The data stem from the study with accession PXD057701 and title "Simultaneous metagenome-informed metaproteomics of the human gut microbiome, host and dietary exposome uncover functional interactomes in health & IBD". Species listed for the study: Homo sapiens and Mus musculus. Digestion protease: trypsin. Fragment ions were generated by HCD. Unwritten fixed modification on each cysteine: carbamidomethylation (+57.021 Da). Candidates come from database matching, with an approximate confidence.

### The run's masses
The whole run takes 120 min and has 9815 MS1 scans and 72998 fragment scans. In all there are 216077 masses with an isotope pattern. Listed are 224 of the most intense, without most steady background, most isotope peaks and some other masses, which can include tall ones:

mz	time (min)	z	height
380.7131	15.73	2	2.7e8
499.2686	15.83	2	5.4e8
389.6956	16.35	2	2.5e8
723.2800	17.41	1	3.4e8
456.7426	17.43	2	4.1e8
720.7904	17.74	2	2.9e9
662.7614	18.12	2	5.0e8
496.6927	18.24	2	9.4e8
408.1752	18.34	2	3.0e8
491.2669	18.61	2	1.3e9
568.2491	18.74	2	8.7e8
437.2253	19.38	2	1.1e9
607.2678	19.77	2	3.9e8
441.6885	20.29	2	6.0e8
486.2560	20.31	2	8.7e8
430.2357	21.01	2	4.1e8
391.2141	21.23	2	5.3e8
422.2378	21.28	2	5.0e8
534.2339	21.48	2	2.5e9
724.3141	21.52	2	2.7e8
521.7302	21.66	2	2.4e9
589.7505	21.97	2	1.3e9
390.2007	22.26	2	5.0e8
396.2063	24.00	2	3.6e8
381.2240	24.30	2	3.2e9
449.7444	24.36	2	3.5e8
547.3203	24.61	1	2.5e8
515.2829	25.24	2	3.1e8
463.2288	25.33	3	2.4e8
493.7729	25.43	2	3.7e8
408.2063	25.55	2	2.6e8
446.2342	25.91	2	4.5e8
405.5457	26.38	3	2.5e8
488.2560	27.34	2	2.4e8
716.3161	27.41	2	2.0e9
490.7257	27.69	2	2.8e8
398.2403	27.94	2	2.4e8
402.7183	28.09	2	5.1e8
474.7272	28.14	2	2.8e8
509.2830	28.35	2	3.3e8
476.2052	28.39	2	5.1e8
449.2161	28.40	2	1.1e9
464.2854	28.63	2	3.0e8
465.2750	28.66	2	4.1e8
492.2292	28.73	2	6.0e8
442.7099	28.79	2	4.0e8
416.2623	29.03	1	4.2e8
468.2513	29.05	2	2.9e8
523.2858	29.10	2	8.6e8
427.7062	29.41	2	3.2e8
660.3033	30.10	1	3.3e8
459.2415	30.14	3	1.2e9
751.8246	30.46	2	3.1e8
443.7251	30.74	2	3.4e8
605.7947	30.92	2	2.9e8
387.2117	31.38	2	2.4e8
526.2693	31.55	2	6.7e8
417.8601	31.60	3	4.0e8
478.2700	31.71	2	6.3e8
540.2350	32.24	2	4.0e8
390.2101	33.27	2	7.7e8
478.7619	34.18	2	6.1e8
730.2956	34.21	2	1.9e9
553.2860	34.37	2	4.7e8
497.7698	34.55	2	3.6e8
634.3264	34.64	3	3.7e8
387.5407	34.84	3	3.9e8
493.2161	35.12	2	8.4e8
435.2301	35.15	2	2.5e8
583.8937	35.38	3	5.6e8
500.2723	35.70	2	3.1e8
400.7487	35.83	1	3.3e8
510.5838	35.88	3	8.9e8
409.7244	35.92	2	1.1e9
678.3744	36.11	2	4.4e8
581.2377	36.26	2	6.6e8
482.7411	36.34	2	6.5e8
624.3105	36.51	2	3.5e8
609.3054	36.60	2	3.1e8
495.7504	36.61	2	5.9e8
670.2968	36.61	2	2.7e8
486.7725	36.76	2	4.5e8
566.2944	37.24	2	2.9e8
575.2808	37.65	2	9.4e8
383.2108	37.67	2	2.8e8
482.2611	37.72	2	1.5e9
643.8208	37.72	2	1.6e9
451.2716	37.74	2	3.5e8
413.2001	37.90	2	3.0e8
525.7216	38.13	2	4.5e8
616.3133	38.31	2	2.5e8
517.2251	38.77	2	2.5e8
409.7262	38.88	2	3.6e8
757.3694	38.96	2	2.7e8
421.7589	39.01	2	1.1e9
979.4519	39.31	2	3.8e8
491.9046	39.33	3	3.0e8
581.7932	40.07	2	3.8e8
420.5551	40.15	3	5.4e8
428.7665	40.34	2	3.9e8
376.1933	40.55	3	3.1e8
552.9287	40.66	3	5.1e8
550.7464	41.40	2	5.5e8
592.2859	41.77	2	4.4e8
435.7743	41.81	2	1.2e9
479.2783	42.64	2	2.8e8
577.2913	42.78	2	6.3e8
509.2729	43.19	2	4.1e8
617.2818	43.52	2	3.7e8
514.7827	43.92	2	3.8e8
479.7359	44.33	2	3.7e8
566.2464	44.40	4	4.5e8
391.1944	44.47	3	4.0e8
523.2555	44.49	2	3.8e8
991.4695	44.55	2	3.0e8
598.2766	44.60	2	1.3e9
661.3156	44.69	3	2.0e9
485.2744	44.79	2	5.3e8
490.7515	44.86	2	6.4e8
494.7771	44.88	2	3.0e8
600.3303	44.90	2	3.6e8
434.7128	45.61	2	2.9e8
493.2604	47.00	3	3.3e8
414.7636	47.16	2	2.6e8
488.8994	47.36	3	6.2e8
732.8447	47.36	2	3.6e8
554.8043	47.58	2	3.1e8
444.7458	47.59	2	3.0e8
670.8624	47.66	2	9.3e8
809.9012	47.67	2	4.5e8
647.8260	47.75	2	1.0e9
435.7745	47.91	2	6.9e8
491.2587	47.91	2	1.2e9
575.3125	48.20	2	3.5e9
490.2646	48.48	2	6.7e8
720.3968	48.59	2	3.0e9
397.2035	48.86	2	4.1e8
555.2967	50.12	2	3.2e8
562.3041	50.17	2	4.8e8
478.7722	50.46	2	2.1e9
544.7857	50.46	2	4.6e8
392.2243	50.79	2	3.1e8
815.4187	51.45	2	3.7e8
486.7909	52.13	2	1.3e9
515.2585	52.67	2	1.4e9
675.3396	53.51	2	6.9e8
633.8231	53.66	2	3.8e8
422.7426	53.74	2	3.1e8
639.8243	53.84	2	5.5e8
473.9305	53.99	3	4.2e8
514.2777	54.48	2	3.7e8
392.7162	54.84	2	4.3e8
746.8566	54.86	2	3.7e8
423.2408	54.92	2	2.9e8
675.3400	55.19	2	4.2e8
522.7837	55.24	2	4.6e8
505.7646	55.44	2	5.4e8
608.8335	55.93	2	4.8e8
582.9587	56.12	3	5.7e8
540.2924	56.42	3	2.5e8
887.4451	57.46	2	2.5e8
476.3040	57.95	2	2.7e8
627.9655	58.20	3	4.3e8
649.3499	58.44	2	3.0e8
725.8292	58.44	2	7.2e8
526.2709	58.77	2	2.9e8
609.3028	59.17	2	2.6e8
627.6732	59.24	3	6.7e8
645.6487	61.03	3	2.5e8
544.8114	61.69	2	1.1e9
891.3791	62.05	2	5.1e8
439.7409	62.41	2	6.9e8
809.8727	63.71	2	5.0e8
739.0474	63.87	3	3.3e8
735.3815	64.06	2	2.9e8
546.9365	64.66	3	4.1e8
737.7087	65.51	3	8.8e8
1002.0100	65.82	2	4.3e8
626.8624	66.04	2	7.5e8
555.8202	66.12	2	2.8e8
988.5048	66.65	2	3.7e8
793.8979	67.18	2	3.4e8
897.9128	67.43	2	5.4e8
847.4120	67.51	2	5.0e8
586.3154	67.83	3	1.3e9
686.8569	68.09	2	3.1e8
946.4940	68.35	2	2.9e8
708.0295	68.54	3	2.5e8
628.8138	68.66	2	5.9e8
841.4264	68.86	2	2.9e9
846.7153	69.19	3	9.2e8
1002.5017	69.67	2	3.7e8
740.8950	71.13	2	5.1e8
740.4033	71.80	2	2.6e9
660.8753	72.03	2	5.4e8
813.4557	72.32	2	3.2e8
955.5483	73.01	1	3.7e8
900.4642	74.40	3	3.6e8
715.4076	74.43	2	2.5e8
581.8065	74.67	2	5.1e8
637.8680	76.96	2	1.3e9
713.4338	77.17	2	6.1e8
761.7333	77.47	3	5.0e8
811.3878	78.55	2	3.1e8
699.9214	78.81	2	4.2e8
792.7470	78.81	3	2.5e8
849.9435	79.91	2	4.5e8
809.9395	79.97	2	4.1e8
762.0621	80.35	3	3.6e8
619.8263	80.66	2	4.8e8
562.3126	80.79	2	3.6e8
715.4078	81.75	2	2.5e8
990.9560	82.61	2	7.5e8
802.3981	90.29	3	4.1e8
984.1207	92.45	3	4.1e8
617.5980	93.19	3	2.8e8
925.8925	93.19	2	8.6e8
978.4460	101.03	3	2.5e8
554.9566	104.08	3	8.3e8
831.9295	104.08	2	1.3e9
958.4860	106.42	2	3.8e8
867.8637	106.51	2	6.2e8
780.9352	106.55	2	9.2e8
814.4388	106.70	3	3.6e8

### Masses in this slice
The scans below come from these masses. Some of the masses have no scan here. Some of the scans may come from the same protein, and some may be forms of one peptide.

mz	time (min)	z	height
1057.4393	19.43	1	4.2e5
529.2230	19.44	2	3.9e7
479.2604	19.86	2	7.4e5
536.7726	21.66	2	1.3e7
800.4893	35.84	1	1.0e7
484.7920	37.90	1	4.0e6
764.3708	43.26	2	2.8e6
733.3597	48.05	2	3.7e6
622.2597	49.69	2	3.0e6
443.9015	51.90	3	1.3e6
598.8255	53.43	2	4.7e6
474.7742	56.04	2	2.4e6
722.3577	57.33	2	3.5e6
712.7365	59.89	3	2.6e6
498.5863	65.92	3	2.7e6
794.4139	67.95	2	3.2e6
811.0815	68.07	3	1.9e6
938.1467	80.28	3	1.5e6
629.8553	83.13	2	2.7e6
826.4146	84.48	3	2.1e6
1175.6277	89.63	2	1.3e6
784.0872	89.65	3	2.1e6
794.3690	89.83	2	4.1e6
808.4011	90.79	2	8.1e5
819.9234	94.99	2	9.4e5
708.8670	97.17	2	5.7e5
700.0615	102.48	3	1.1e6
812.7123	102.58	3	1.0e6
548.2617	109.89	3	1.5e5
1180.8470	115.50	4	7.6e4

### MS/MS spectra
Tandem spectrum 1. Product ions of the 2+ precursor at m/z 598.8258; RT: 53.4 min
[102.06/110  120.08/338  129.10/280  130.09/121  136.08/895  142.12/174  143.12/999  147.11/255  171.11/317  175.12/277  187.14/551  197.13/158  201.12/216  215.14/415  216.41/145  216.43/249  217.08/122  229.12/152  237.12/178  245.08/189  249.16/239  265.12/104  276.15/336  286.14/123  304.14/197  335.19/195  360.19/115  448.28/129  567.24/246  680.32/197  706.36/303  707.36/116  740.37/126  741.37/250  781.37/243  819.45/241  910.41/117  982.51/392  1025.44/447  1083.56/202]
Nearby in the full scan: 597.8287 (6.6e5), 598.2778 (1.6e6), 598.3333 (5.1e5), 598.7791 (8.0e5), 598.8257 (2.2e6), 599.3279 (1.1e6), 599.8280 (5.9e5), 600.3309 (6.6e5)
Explained peaks:
147.11	y1+ +K
335.19	y3+ +ST
448.28	y4+ +I
706.36	y6+ +EE
819.45	y7+ +I
982.51	y8+ +Y
1083.56	y9+ +T
215.14	b2+ +IT
129.10	y1-H2O+
130.09	y1-NH3+
197.13	b2-H2O+
360.19	b3-H2O+
187.14	a2+
102.06	Imm-E
136.08	Imm-Y
Best hit: ITYIEEISTK (very strong, 99%)
From: OTTMUSG00000000712 protein (Serpinb6d, Q3UWK8, Mus musculus)

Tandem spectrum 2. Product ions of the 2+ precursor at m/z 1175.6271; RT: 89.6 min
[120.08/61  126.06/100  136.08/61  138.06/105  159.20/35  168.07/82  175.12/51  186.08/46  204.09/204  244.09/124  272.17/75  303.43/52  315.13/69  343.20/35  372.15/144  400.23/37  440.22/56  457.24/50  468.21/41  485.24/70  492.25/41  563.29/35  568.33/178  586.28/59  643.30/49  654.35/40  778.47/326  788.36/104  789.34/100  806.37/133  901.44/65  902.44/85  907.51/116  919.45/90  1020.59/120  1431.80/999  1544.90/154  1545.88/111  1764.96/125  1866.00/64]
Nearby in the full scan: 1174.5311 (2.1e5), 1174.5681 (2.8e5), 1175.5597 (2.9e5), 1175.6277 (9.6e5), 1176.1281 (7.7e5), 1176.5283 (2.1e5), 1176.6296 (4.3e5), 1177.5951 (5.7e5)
Explained peaks:
175.12	y1+ +R
272.17	y2+ +P
400.23	y4+ +GA
568.33	y6+ +PA
778.47	y8+ +PL
907.51	y9+ +E
1020.59	y10+ +L
1431.80	y14+
1544.90	y15+ +I
1764.96	y17+ +GY
1866.00	y18+ +T
244.09	b2+ +NE
315.13	b3+ +A
372.15	b4+ +G
485.24	b5+ +L
586.28	b6+ +T
643.30	b7+ +G
806.37	b8+ +Y
919.45	b9+ +I
468.21	b5-NH3+
788.36	b8-H2O+
789.34	b8-NH3+
901.44	b9-H2O+
902.44	b9-NH3+
457.24	a5+
654.35	internal PSNILE
136.08	Imm-Y
Best hit: NEAGLTGYIPSNILEPLPAGAPR (very strong, 99%)
From: Epidermal growth factor receptor kinase substrate 8-like protein 3 (Eps8l3, Q91WL0, Mus musculus)

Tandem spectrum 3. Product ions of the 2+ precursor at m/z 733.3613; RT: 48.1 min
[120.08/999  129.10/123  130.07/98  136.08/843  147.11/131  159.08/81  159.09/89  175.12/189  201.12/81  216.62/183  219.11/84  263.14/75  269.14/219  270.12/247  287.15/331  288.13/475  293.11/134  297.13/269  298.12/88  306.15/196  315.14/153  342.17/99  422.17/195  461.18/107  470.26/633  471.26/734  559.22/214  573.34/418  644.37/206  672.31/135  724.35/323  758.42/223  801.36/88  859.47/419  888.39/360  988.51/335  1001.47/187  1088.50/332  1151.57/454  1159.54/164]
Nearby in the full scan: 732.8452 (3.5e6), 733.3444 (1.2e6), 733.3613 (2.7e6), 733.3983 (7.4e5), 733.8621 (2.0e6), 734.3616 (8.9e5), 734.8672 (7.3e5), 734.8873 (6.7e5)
Explained peaks:
175.12	y1+ +R
573.34	y5+
644.37	y6+ +A
758.42	y7+ +N
859.47	y8+ +T
988.51	y9+ +E
1151.57	y10+ +Y
315.14	b2+ +QW
297.13	b2-H2O+
298.12	b2-NH3+
461.18	b3-NH3+
287.15	a2+
724.35	prec-H2O++
293.11	internal YE
136.08	Imm-Y
159.09	Imm-W
Best hit: QWYETNAPSTIR (very strong, 99%)
From: Keratin, type I cytoskeletal 20 (Krt20, Q9D312, Mus musculus) (or a close relative)
Looks chimeric with: GTFASLSELHCDK/2 at m/z 732.84, with y1+ 147.11, b2+ 159.08, b3+ 306.15, y3+ 422.17, y5+ 672.31, y6+ 801.36, y7+ 888.39, y8+ 1001.47, y9+ 1088.50, y10+ 1159.54

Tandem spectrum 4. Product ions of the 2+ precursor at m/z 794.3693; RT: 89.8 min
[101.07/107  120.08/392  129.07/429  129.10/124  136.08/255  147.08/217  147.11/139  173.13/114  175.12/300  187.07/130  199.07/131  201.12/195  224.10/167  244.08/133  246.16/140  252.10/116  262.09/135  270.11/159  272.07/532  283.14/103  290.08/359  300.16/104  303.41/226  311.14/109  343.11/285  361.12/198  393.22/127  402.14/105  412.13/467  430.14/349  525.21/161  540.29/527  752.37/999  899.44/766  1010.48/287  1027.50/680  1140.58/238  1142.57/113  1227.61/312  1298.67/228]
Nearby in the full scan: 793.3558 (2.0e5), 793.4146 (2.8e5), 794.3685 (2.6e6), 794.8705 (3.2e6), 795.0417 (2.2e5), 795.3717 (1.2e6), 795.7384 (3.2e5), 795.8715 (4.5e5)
Explained peaks:
175.12	y1+ +R
246.16	y2+ +A
393.22	y3+ +F
540.29	y4+ +F
752.37	y6+ +PD
899.44	y7+ +F
1027.50	y8+ +Q
1140.58	y9+ +L
1227.61	y10+ +S
1298.67	y11+ +A
290.08	b2+ +EC
361.12	b3+ +A
1010.48	y8-NH3+
272.07	b2-H2O+
343.11	b3-H2O+
430.14	b4-H2O+
262.09	a2+
173.13	internal SL-CO
201.12	internal SL
101.07	Imm-Q
120.08	Imm-F
Best hit: ECASLQFPDFFAR (very strong, 99%)
From: Myeloblastin (Prtn3, Q61096, Mus musculus)

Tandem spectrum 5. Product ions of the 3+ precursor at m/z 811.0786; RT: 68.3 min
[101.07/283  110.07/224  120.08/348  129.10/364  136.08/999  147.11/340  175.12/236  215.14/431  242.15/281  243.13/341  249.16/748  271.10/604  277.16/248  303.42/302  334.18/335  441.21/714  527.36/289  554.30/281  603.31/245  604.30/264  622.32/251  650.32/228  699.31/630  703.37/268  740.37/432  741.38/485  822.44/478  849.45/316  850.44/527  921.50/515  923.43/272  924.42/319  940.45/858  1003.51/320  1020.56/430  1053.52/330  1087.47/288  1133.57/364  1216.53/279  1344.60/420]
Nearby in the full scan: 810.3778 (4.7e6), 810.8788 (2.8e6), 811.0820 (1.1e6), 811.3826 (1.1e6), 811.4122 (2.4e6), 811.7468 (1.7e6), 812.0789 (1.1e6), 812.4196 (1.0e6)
Explained peaks: none
Best hit: no confident match

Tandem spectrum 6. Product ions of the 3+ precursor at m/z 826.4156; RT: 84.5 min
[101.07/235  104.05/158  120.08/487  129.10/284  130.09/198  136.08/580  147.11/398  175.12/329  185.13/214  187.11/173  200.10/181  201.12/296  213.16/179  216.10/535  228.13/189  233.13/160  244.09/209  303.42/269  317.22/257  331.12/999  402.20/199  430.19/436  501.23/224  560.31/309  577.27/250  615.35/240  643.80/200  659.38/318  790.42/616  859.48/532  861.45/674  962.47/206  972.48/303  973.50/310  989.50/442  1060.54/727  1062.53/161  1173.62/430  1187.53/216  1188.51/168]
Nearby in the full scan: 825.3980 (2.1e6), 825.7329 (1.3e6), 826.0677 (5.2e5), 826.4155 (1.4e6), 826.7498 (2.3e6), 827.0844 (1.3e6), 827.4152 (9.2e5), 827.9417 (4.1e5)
Explained peaks:
175.12	y1+ +R
615.35	y6+
859.48	y8+ +PF
1060.54	y21++
187.11	b2+ +VS
101.07	Imm-Q
104.05	Imm-M
120.08	Imm-F
Best hit: VSNGAGSMSVSLVADENPFAQGALR (weak, 40%)
From: Gelsolin (Gsn, P13020, Mus musculus), if the peptide is right

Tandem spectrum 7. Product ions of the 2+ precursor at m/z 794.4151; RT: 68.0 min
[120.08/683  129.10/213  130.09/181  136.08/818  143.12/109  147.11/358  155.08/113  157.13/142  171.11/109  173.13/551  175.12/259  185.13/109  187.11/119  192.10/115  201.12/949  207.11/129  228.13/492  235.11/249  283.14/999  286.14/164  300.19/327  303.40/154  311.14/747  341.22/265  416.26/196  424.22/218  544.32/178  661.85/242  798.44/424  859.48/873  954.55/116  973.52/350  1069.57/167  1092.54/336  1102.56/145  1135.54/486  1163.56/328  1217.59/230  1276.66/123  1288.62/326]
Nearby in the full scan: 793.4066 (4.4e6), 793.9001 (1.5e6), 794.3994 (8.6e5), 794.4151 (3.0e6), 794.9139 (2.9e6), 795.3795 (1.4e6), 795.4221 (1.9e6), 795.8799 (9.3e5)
Explained peaks:
175.12	y1+ +R
416.26	y4+ +GAL
544.32	y5+ +Q
859.48	y8+ +PFA
973.52	y9+ +N
1102.56	y10+ +E
1217.59	y11+ +D
1288.62	y12+ +A
201.12	b2+ +SL
300.19	b3+ +V
173.13	a2+
286.14	internal VAD
120.08	Imm-F
Best hit: SLVADENPFAQGALR (very strong, 99%)
From: Gelsolin (Gsn, P13020, Mus musculus)

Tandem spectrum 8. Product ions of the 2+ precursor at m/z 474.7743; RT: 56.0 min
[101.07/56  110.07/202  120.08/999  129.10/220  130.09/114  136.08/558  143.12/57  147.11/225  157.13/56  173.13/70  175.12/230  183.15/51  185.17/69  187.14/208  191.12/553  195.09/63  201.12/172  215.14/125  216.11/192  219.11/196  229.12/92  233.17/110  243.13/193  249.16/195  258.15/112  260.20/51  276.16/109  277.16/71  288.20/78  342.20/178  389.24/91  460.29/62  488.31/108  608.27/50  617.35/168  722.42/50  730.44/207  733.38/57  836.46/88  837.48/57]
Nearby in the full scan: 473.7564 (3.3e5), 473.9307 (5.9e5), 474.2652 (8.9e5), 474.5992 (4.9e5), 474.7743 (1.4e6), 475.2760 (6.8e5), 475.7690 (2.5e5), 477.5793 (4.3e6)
Explained peaks:
147.11	y1+ +K
276.16	y2+ +E
389.24	y3+ +I
488.31	y4+ +V
617.35	y5+ +E
730.44	y6+ +I
219.11	b2+ +AF
129.10	y1-H2O+
130.09	y1-NH3+
258.15	y2-H2O+
191.12	a2+
201.12	internal EV-CO
215.14	internal IE-CO
229.12	internal EV
243.13	internal IE
342.20	internal IEV
120.08	Imm-F
Best hit: AFIEVIEK (very strong, 98%)
From: OTTMUSG00000000712 protein (Serpinb6d, Q3UWK8, Mus musculus)

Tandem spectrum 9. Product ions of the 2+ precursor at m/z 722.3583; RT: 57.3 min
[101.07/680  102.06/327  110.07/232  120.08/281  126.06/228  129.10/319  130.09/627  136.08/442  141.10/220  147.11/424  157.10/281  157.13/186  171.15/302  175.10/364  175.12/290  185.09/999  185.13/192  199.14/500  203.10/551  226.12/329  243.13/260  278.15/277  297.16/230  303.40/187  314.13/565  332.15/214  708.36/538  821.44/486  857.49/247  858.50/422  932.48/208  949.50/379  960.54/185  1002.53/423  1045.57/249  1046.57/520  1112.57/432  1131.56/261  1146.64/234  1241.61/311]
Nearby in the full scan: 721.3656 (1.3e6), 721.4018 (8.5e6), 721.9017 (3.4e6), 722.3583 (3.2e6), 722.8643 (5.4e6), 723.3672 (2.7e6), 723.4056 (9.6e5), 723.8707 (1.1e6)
Explained peaks:
147.11	y1+ +K
278.15	y2+ +M
708.36	y6+
821.44	y7+ +L
949.50	y8+ +Q
1112.57	y9+ +Y
1241.61	y10+ +E
203.10	b2+ +TT
332.15	b3+ +E
129.10	y1-H2O+
130.09	y1-NH3+
932.48	y8-NH3+
185.09	b2-H2O+
314.13	b3-H2O+
243.13	internal LE
101.07	Imm-Q
102.06	Imm-E
136.08	Imm-Y
Best hit: TTEYQLSTLEMK (very strong, 99%)
From: Keratin, type I cytoskeletal 20 (Krt20, Q9D312, Mus musculus) (or a close relative)

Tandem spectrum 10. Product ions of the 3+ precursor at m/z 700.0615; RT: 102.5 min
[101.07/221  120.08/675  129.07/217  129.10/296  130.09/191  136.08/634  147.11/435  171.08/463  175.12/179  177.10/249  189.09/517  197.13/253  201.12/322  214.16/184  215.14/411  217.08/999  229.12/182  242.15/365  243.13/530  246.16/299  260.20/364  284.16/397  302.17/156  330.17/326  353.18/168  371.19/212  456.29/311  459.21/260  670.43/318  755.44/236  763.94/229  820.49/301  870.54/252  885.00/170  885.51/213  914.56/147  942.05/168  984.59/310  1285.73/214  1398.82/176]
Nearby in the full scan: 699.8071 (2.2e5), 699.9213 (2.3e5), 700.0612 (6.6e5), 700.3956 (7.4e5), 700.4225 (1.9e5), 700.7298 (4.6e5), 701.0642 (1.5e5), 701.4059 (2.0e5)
Explained peaks:
147.11	y1+ +K
260.20	y2+ +L
914.56	y8+
1285.73	y11+ +EEL
1398.82	y12+ +I
763.94	y13++ +Q
820.49	y14++ +I
885.00	y15++ +E
217.08	b2+ +TD
330.17	b3+ +L
459.21	b4+ +E
129.10	y1-H2O+
130.09	y1-NH3+
755.44	y13-NH3++
189.09	a2+
302.17	a3+
353.18	internal EIQ-H2O
371.19	internal EIQ
101.07	Imm-Q
885.51	y15++ 13C
Best hit: TDLEIQIEELNKDLALLK (very strong, 99%)
From: Keratin, type I cytoskeletal 20 (Krt20, Q9D312, Mus musculus) (or a close relative)

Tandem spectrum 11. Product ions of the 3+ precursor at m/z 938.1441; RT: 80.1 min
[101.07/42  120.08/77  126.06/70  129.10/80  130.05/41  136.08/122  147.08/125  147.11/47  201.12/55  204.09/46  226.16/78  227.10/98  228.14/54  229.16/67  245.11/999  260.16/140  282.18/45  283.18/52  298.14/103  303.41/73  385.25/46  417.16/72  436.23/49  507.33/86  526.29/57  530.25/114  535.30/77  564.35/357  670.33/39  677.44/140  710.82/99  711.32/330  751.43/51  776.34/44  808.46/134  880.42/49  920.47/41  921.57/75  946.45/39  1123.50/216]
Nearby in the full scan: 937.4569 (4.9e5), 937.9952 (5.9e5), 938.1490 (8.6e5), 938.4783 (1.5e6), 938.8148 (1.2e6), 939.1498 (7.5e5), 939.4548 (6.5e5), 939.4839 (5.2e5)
Explained peaks:
245.11	y2+ +PE
526.29	y5+ +PAL
751.43	y7+ +PK
808.46	y8+ +G
436.23	b4+
535.30	b5+ +V
880.42	b8+ +SEE
1123.50	b11+ +GGE
710.82	b14++ +PEA
776.34	b15++ +M
946.45	b18++ +LQV
130.05	y1-H2O+
227.10	y2-H2O+
226.16	internal PK
228.14	internal QV
282.18	internal PAL
283.18	internal GPK
298.14	internal PEA
507.33	internal PKPAL
101.07	Imm-Q
Best hit: AQVHVSEEGGEPEAMLQVLGPKPALPE (strong, 90%)
From: Gelsolin (Gsn, P13020, Mus musculus)

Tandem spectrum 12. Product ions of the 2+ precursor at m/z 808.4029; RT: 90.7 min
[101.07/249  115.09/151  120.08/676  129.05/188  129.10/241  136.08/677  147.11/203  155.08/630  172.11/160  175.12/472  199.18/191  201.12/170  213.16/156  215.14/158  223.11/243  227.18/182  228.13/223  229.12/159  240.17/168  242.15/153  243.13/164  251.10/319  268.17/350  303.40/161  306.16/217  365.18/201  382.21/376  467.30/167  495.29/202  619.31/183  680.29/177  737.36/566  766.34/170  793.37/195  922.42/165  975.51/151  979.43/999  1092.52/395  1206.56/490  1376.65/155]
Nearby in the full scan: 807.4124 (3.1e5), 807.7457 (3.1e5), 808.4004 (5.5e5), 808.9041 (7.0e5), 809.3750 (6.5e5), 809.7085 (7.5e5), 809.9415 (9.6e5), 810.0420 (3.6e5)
Explained peaks:
175.12	y1+ +R
306.16	y2+ +M
680.29	y5+ +MNE
793.37	y6+ +I
922.42	y7+ +E
979.43	y8+ +G
1092.52	y9+ +L
1206.56	y10+ +N
737.36	y13++ +PGL
115.09	a2+
268.17	internal PGL
382.21	internal PGLN
495.29	internal PGLNL
Best hit: AAPGLNLGEIMNEMR (very strong, 99%)
From: Keratin, type I cytoskeletal 20 (Krt20, Q9D312, Mus musculus) (or a close relative)

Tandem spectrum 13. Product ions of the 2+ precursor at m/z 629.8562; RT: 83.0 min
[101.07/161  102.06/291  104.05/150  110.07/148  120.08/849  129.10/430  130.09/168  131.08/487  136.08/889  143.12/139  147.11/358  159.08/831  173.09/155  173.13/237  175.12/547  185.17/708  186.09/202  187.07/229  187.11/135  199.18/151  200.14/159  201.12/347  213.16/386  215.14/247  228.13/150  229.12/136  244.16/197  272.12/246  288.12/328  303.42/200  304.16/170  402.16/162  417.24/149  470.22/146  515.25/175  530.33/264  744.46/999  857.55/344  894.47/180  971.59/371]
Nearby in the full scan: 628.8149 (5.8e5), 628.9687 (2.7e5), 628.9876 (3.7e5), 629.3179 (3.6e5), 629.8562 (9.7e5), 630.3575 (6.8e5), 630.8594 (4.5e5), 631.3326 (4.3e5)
Explained peaks: none
Best hit: unassigned

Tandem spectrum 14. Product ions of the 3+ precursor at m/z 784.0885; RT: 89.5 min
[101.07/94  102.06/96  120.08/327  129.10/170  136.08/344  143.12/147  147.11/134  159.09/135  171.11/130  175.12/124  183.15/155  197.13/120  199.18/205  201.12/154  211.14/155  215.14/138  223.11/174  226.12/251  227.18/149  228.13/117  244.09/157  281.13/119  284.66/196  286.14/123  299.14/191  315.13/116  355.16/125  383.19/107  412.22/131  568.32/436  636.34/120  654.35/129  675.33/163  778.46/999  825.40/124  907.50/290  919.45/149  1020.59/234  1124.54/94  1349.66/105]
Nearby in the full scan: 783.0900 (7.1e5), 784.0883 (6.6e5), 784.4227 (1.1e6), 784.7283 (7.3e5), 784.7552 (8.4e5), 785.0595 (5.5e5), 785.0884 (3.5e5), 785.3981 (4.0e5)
Same neutral mass as scan 2, in a different charge state and at about the same time. Recurring here: scan 2's b2+, b3+, b9+, y1+, y6+, y8+, y9+ and y10+.
Explained peaks:
175.12	y1+ +R
568.32	y6+
284.66	y6++
778.46	y8+ +PL
907.50	y9+ +E
1020.59	y10+ +L
244.09	b2+ +NE
315.13	b3+ +A
919.45	b9+
143.12	internal GL-CO
171.11	internal GL
183.15	internal IP-CO
197.13	internal LT-H2O
199.18	internal IL-CO
211.14	internal IP
215.14	internal LT
226.12	internal PAG
227.18	internal IL
228.13	internal NI
281.13	internal PSN-H2O
299.14	internal PSN
412.22	internal IPSN
654.35	internal PSNILE
102.06	Imm-E
136.08	Imm-Y
Best hit: NEAGLTGYIPSNILEPLPAGAPR (strong, 90%)
From: Epidermal growth factor receptor kinase substrate 8-like protein 3 (Eps8l3, Q91WL0, Mus musculus)

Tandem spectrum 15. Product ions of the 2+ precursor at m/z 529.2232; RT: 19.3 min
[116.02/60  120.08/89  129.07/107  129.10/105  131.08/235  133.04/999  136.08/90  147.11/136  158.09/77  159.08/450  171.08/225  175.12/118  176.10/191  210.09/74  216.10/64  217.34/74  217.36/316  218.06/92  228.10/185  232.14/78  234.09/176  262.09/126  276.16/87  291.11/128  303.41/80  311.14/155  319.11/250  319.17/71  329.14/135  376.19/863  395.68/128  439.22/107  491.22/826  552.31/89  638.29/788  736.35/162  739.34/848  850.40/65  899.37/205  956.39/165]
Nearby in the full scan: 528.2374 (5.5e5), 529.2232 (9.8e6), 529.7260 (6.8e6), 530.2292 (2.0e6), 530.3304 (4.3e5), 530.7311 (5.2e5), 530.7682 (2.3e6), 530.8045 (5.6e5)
Explained peaks:
175.12	y1+ +R
232.14	y2+ +G
491.22	y5+ +GSD
899.37	y8+ +FNM[Oxidation]
956.39	y9+ +G
159.08	b2+ +TG
158.09	y1-NH3+
131.08	a2+
319.11	internal NM[Oxidation]G
120.08	Imm-F
Best hit: TGFNM[Oxidation]GSDGR (very strong, 99%)
From: Low-density lipoprotein receptor-related protein 1B (Lrp1b, Q9JI18, Mus musculus)

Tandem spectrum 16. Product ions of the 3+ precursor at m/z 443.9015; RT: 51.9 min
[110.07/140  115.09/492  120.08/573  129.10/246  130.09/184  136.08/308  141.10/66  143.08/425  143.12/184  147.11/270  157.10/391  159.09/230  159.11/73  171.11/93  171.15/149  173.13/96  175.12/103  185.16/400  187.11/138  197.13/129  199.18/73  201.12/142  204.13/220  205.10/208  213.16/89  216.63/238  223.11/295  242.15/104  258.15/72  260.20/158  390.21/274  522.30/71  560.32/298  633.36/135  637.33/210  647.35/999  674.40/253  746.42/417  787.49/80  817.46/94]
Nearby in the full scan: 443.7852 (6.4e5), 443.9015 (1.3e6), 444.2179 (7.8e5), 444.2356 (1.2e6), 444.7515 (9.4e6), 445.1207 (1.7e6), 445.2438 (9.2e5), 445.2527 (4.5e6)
Explained peaks:
147.11	y1+ +K
260.20	y2+ +L
204.13	y3++ +F
633.36	y5+ +PE
129.10	y1-H2O+
130.09	y1-NH3+
205.10	a2+
110.07	Imm-H
120.08	Imm-F
Best hit: TMVVEHPEFLK (moderate, 70%)
From: Gelsolin (Gsn, P13020, Mus musculus), if the peptide is right

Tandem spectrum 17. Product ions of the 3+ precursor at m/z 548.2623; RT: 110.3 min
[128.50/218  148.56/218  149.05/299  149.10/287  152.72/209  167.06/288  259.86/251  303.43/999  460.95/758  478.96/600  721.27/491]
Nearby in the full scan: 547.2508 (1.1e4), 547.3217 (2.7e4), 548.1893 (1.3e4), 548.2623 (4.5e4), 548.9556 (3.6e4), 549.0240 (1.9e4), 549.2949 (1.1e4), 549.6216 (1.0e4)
Explained peaks: none
Best hit: unidentified

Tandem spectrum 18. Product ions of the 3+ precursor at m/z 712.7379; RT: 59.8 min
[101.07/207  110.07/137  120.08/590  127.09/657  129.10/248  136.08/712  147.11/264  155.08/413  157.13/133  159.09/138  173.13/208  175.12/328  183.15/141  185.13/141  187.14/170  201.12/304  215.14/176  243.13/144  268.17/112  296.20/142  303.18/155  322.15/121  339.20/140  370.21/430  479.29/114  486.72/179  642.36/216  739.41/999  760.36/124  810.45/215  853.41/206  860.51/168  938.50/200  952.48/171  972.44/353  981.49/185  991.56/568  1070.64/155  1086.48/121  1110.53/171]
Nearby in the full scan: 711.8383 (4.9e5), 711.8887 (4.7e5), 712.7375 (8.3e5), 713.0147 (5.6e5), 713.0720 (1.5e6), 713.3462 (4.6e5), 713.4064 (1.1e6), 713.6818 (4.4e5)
Explained peaks:
175.12	y1+ +R
303.18	y2+ +Q
642.36	y5+ +PLE
739.41	y6+ +P
370.21	y6++
810.45	y7+ +A
938.50	y8+ +Q
991.56	y17++
155.08	b2+ +GP
860.51	b8+
1070.64	b10+ +PI
127.09	a2+
215.14	internal LE-CO
243.13	internal LE
339.20	internal PIQ
101.07	Imm-Q
Best hit: GPPLERPLPIQQAPPLEQR (very strong, 99%)
From: Epidermal growth factor receptor kinase substrate 8-like protein 3 (Eps8l3, Q91WL0, Mus musculus)

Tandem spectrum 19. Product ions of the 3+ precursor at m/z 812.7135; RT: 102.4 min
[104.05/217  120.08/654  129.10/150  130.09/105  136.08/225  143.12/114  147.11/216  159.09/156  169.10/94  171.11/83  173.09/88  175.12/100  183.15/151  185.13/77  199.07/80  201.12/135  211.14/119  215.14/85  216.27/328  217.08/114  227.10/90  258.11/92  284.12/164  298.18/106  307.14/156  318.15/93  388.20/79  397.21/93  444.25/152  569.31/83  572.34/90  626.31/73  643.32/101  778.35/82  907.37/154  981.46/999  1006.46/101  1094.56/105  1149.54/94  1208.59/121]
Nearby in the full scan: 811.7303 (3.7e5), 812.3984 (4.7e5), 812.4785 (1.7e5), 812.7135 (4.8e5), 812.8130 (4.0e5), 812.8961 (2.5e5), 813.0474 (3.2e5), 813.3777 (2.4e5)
Explained peaks: none
Best hit: no peptide assigned

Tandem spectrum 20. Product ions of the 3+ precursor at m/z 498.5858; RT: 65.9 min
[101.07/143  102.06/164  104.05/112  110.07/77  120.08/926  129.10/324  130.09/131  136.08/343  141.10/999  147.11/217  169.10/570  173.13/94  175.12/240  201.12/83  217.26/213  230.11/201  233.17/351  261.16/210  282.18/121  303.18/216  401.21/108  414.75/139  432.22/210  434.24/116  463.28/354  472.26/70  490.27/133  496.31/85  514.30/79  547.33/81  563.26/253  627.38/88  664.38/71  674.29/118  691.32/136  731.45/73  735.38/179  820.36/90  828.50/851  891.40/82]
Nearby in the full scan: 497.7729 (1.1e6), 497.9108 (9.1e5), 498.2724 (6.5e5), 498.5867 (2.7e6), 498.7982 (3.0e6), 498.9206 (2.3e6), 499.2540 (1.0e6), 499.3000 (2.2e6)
Explained peaks: none
Best hit: no confident match

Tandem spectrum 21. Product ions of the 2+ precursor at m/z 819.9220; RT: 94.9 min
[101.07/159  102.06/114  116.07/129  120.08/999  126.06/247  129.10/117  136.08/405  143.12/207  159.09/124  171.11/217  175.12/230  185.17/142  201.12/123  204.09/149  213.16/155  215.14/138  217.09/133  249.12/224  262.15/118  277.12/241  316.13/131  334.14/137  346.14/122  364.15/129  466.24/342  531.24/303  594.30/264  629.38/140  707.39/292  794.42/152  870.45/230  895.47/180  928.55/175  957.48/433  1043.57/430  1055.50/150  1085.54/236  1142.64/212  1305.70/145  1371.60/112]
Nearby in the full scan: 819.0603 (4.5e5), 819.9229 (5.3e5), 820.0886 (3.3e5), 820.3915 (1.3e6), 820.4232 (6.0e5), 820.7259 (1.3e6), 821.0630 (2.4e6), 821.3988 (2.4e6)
Explained peaks:
175.12	y1+ +R
928.55	y7+
1043.57	y8+ +D
1142.64	y9+ +V
1305.70	y10+ +Y
334.14	b3+ +VSM[Oxidation]
316.13	b3-H2O+
101.07	Imm-Q
136.08	Imm-Y
159.09	Imm-W
Best hit: VSM[Oxidation]YVDWIQNVLR (very strong, 99%)
From: Myeloblastin (Prtn3, Q61096, Mus musculus)
Looks chimeric with: FESFFLSSTEAQQSYLQGFSR/3 at m/z 820.39, with y2+ 262.15, b2+ 277.12, b3+ 364.15, y4+ 466.24, y5+ 594.30, y6+ 707.39, y7+ 870.45, y8+ 957.48, y9+ 1085.54

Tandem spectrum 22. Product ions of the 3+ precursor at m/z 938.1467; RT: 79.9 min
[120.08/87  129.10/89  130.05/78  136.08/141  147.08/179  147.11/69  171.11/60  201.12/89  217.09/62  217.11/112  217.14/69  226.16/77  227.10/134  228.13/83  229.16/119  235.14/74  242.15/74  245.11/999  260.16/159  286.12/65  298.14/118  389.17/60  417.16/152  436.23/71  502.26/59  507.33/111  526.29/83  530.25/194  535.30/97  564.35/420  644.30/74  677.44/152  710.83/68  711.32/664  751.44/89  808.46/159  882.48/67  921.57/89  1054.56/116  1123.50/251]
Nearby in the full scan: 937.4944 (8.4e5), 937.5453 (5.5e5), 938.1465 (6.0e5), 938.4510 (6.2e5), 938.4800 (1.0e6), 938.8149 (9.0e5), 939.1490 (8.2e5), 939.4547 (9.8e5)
Same precursor as scan 11 and at about the same time. The peaks in common include scan 11's b4+, b5+, b11+, b14++, y2+, y5+, y7+ and y8+.
Explained peaks:
245.11	y2+ +PE
526.29	y5+ +PAL
751.44	y7+ +PK
808.46	y8+ +G
436.23	b4+
535.30	b5+ +V
1123.50	b11+
710.83	b14++ +PEA
130.05	y1-H2O+
227.10	y2-H2O+
298.14	internal PEA
507.33	internal PKPAL
Best hit: AQVHVSEEGGEPEAMLQVLGPKPALPE (strong, 90%)
From: Gelsolin (Gsn, P13020, Mus musculus)

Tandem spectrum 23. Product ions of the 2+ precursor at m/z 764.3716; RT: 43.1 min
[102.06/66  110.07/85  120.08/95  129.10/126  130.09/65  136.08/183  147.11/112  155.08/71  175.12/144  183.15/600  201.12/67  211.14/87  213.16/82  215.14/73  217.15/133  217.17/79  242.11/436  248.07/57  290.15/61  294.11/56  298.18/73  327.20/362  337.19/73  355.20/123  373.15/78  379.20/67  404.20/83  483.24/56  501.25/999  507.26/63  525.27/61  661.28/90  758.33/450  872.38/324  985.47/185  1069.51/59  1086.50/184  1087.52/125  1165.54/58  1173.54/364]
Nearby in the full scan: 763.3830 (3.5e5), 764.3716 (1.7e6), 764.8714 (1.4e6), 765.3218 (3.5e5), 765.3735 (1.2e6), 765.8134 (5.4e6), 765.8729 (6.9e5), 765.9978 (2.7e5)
Explained peaks:
147.11	y1+ +K
404.20	y3+ +PC
501.25	y4+ +P
661.28	y5+ +C
758.33	y6+ +P
872.38	y7+ +N
985.47	y8+ +I
1086.50	y9+ +T
1173.54	y10+ +S
242.11	b3+ +SGP
355.20	b4+ +I
129.10	y1-H2O+
130.09	y1-NH3+
483.24	y4-H2O+
337.19	b4-H2O+
525.27	b6-H2O+
327.20	a4+
155.08	internal GP
183.15	internal PI-CO
201.12	internal IS
211.14	internal PI
215.14	internal TI
298.18	internal PIS
Best hit: SGPISTINPCPPCK (very strong, 99%)
From: Immunoglobulin heavy constant gamma 2B (Ighg2b, P01867, Mus musculus)

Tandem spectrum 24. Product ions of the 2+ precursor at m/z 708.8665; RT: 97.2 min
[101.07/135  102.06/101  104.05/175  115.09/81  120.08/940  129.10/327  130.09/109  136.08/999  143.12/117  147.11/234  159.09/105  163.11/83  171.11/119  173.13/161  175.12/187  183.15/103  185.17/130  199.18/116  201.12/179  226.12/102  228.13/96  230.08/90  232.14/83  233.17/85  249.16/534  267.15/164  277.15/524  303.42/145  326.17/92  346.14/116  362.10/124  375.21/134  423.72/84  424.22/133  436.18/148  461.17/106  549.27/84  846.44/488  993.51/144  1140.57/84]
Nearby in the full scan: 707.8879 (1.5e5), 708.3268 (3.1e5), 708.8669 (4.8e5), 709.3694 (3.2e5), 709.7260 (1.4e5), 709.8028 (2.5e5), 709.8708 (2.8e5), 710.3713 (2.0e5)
Explained peaks:
147.11	y1+ +K
436.18	y3+ +CE
549.27	y4+ +L
846.44	y7+ +PSI
423.72	y7++
993.51	y8+ +F
1140.57	y9+ +F
277.15	b2+ +YL
424.22	b3+ +F
129.10	y1-H2O+
130.09	y1-NH3+
249.16	a2+
173.13	internal SI-CO
201.12	internal SI
102.06	Imm-E
120.08	Imm-F
136.08	Imm-Y
Best hit: YLFFPSILCEK (very strong, 99%)
From: Group 10 secretory phospholipase A2 (Pla2g10, Q9QXX3, Mus musculus)

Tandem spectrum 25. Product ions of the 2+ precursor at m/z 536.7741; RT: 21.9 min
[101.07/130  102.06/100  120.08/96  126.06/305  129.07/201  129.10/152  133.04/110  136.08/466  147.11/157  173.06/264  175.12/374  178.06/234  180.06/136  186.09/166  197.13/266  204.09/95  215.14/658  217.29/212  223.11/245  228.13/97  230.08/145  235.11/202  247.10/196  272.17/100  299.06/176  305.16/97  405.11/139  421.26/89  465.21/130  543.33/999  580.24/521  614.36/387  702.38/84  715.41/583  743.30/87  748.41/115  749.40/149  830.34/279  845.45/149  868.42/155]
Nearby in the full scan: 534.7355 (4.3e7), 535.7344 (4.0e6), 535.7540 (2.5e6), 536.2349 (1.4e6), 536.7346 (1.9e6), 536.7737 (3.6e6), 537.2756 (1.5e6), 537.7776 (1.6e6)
Explained peaks:
175.12	y1+ +R
543.33	y5+
272.17	y5++
614.36	y6+ +A
715.41	y7+ +T
173.06	b2+ +DG
230.08	b3+ +G
101.07	Imm-Q
Best hit: DGGQTAPASIR (very strong, 99%)
From: Gelsolin (Gsn, P13020, Mus musculus)

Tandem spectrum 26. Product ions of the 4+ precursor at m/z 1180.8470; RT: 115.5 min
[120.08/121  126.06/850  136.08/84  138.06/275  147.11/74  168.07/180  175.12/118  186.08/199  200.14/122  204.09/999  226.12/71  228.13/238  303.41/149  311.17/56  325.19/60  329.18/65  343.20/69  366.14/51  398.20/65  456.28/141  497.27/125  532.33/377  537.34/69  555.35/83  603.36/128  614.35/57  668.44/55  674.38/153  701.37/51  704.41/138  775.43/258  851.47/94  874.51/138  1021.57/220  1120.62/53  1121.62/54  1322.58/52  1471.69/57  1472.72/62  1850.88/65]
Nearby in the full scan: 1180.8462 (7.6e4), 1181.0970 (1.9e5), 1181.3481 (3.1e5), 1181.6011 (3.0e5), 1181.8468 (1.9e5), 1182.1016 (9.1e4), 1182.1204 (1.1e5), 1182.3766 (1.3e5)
Explained peaks: none
Best hit: no confident match

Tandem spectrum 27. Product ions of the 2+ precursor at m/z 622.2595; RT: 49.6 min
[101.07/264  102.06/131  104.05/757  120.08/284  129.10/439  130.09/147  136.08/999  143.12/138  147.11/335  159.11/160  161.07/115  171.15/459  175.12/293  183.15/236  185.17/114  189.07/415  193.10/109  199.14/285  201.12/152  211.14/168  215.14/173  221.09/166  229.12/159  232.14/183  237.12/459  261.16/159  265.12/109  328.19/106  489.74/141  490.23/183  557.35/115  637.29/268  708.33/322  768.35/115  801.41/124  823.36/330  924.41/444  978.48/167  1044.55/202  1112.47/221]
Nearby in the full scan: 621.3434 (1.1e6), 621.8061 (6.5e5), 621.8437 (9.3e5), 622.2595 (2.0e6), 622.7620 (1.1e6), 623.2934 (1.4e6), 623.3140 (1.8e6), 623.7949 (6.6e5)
Explained peaks:
175.12	y1+ +R
232.14	y2+ +G
490.23	y4+ +EE
637.29	y5+ +F
708.33	y6+ +A
823.36	y7+ +D
924.41	y8+ +T
1112.47	y10+ +GM
189.07	b2+ +MG
161.07	a2+
102.06	Imm-E
104.05	Imm-M
120.08	Imm-F
Best hit: MGMTDAFEEGR (very strong, 99%)
From: OTTMUSG00000000712 protein (Serpinb6d, Q3UWK8, Mus musculus)

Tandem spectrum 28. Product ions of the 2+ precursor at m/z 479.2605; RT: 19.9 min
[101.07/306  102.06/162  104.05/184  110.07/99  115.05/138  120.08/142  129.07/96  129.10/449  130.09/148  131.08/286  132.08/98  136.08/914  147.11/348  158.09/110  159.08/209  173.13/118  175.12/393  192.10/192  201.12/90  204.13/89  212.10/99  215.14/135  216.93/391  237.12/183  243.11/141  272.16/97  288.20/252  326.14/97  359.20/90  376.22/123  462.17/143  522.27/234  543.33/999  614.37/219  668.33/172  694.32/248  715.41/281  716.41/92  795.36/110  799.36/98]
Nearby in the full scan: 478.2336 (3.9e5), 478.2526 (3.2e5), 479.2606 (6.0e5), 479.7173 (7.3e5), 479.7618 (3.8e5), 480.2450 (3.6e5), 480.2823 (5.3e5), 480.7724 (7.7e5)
Against scan 25, the neutral mass is about 115.03 Da lighter. Recurring here: scan 25's y1+, y5+, y5++, y6+ and y7+. Shifted by that mass: that scan's b3+ to 115.05 (b2+ here).
Explained peaks:
175.12	y1+ +R
288.20	y2+ +I
543.33	y5+ +PAS
272.16	y5++
614.37	y6+ +A
715.41	y7+ +T
115.05	b2+ +GG
243.11	b3+ +Q
158.09	y1-NH3+
326.14	b4-H2O+
101.07	Imm-Q
Best hit: GGQTAPASIR (very strong, 99%)
From: Gelsolin (Gsn, P13020, Mus musculus)

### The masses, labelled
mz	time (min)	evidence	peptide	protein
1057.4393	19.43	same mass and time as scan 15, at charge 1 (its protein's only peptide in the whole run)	TGFNM[Oxidation]GSDGR	Lrp1b (rests on one peptide)
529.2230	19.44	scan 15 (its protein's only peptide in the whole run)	TGFNM[Oxidation]GSDGR	Lrp1b (rests on one peptide)
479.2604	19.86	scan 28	GGQTAPASIR	Gsn
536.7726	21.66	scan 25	DGGQTAPASIR	Gsn
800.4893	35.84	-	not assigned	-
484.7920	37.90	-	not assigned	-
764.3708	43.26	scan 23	SGPISTINPCPPCK	Ighg2b
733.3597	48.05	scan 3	QWYETNAPSTIR	Krt20 (or a close relative)
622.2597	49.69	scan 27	MGMTDAFEEGR	Serpinb6d
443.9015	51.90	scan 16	TMVVEHPEFLK (uncertain)	Gsn, if the peptide is right
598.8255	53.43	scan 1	ITYIEEISTK	Serpinb6d
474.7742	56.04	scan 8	AFIEVIEK	Serpinb6d
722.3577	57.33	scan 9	TTEYQLSTLEMK	Krt20 (or a close relative)
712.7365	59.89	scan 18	GPPLERPLPIQQAPPLEQR	Eps8l3
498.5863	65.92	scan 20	not assigned	-
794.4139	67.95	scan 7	SLVADENPFAQGALR	Gsn
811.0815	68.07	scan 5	not assigned	-
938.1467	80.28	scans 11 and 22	AQVHVSEEGGEPEAMLQVLGPKPALPE	Gsn
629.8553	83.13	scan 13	not assigned	-
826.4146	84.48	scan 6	VSNGAGSMSVSLVADENPFAQGALR (only a guess)	Gsn, if the peptide is right
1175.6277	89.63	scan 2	NEAGLTGYIPSNILEPLPAGAPR	Eps8l3
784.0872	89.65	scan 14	NEAGLTGYIPSNILEPLPAGAPR	Eps8l3
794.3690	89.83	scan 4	ECASLQFPDFFAR	Prtn3
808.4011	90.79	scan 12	AAPGLNLGEIMNEMR	Krt20 (or a close relative)
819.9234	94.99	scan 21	VSM[Oxidation]YVDWIQNVLR	Prtn3
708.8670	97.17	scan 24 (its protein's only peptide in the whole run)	YLFFPSILCEK	Pla2g10 (rests on one peptide)
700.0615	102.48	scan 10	TDLEIQIEELNKDLALLK	Krt20 (or a close relative)
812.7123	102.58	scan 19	not assigned	-
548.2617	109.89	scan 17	not assigned	-
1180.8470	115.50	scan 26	not assigned	-

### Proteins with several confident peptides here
- Scans 1, 8 and 27: 3 peptides of OTTMUSG00000000712 protein (Serpinb6d, Q3UWK8, Mus musculus). These scans cover residues 210-219, 291-301 and 322-329 of its 375 residues.
- Scans 2, 14 and 18: 2 peptides of Epidermal growth factor receptor kinase substrate 8-like protein 3 (Eps8l3, Q91WL0, Mus musculus). These scans cover residues 169-187 and 498-520 of its 600 residues.
- Scans 3, 9, 10 and 12: 4 peptides of Keratin, type I cytoskeletal 20 (Krt20, Q9D312, Mus musculus). These scans cover residues 111-122, 195-212, 236-250 and 388-399 of its 431 residues.
- Scans 4 and 21: 2 peptides of Myeloblastin (Prtn3, Q61096, Mus musculus). These scans cover residues 225-250 of its 254 residues.
- Scans 7, 11, 22, 25 and 28: 4 peptides of Gelsolin (Gsn, P13020, Mus musculus). These scans cover residues 254-280, 311-325 and 552-562 of its 780 residues. Scans 6 and 16 may belong here too.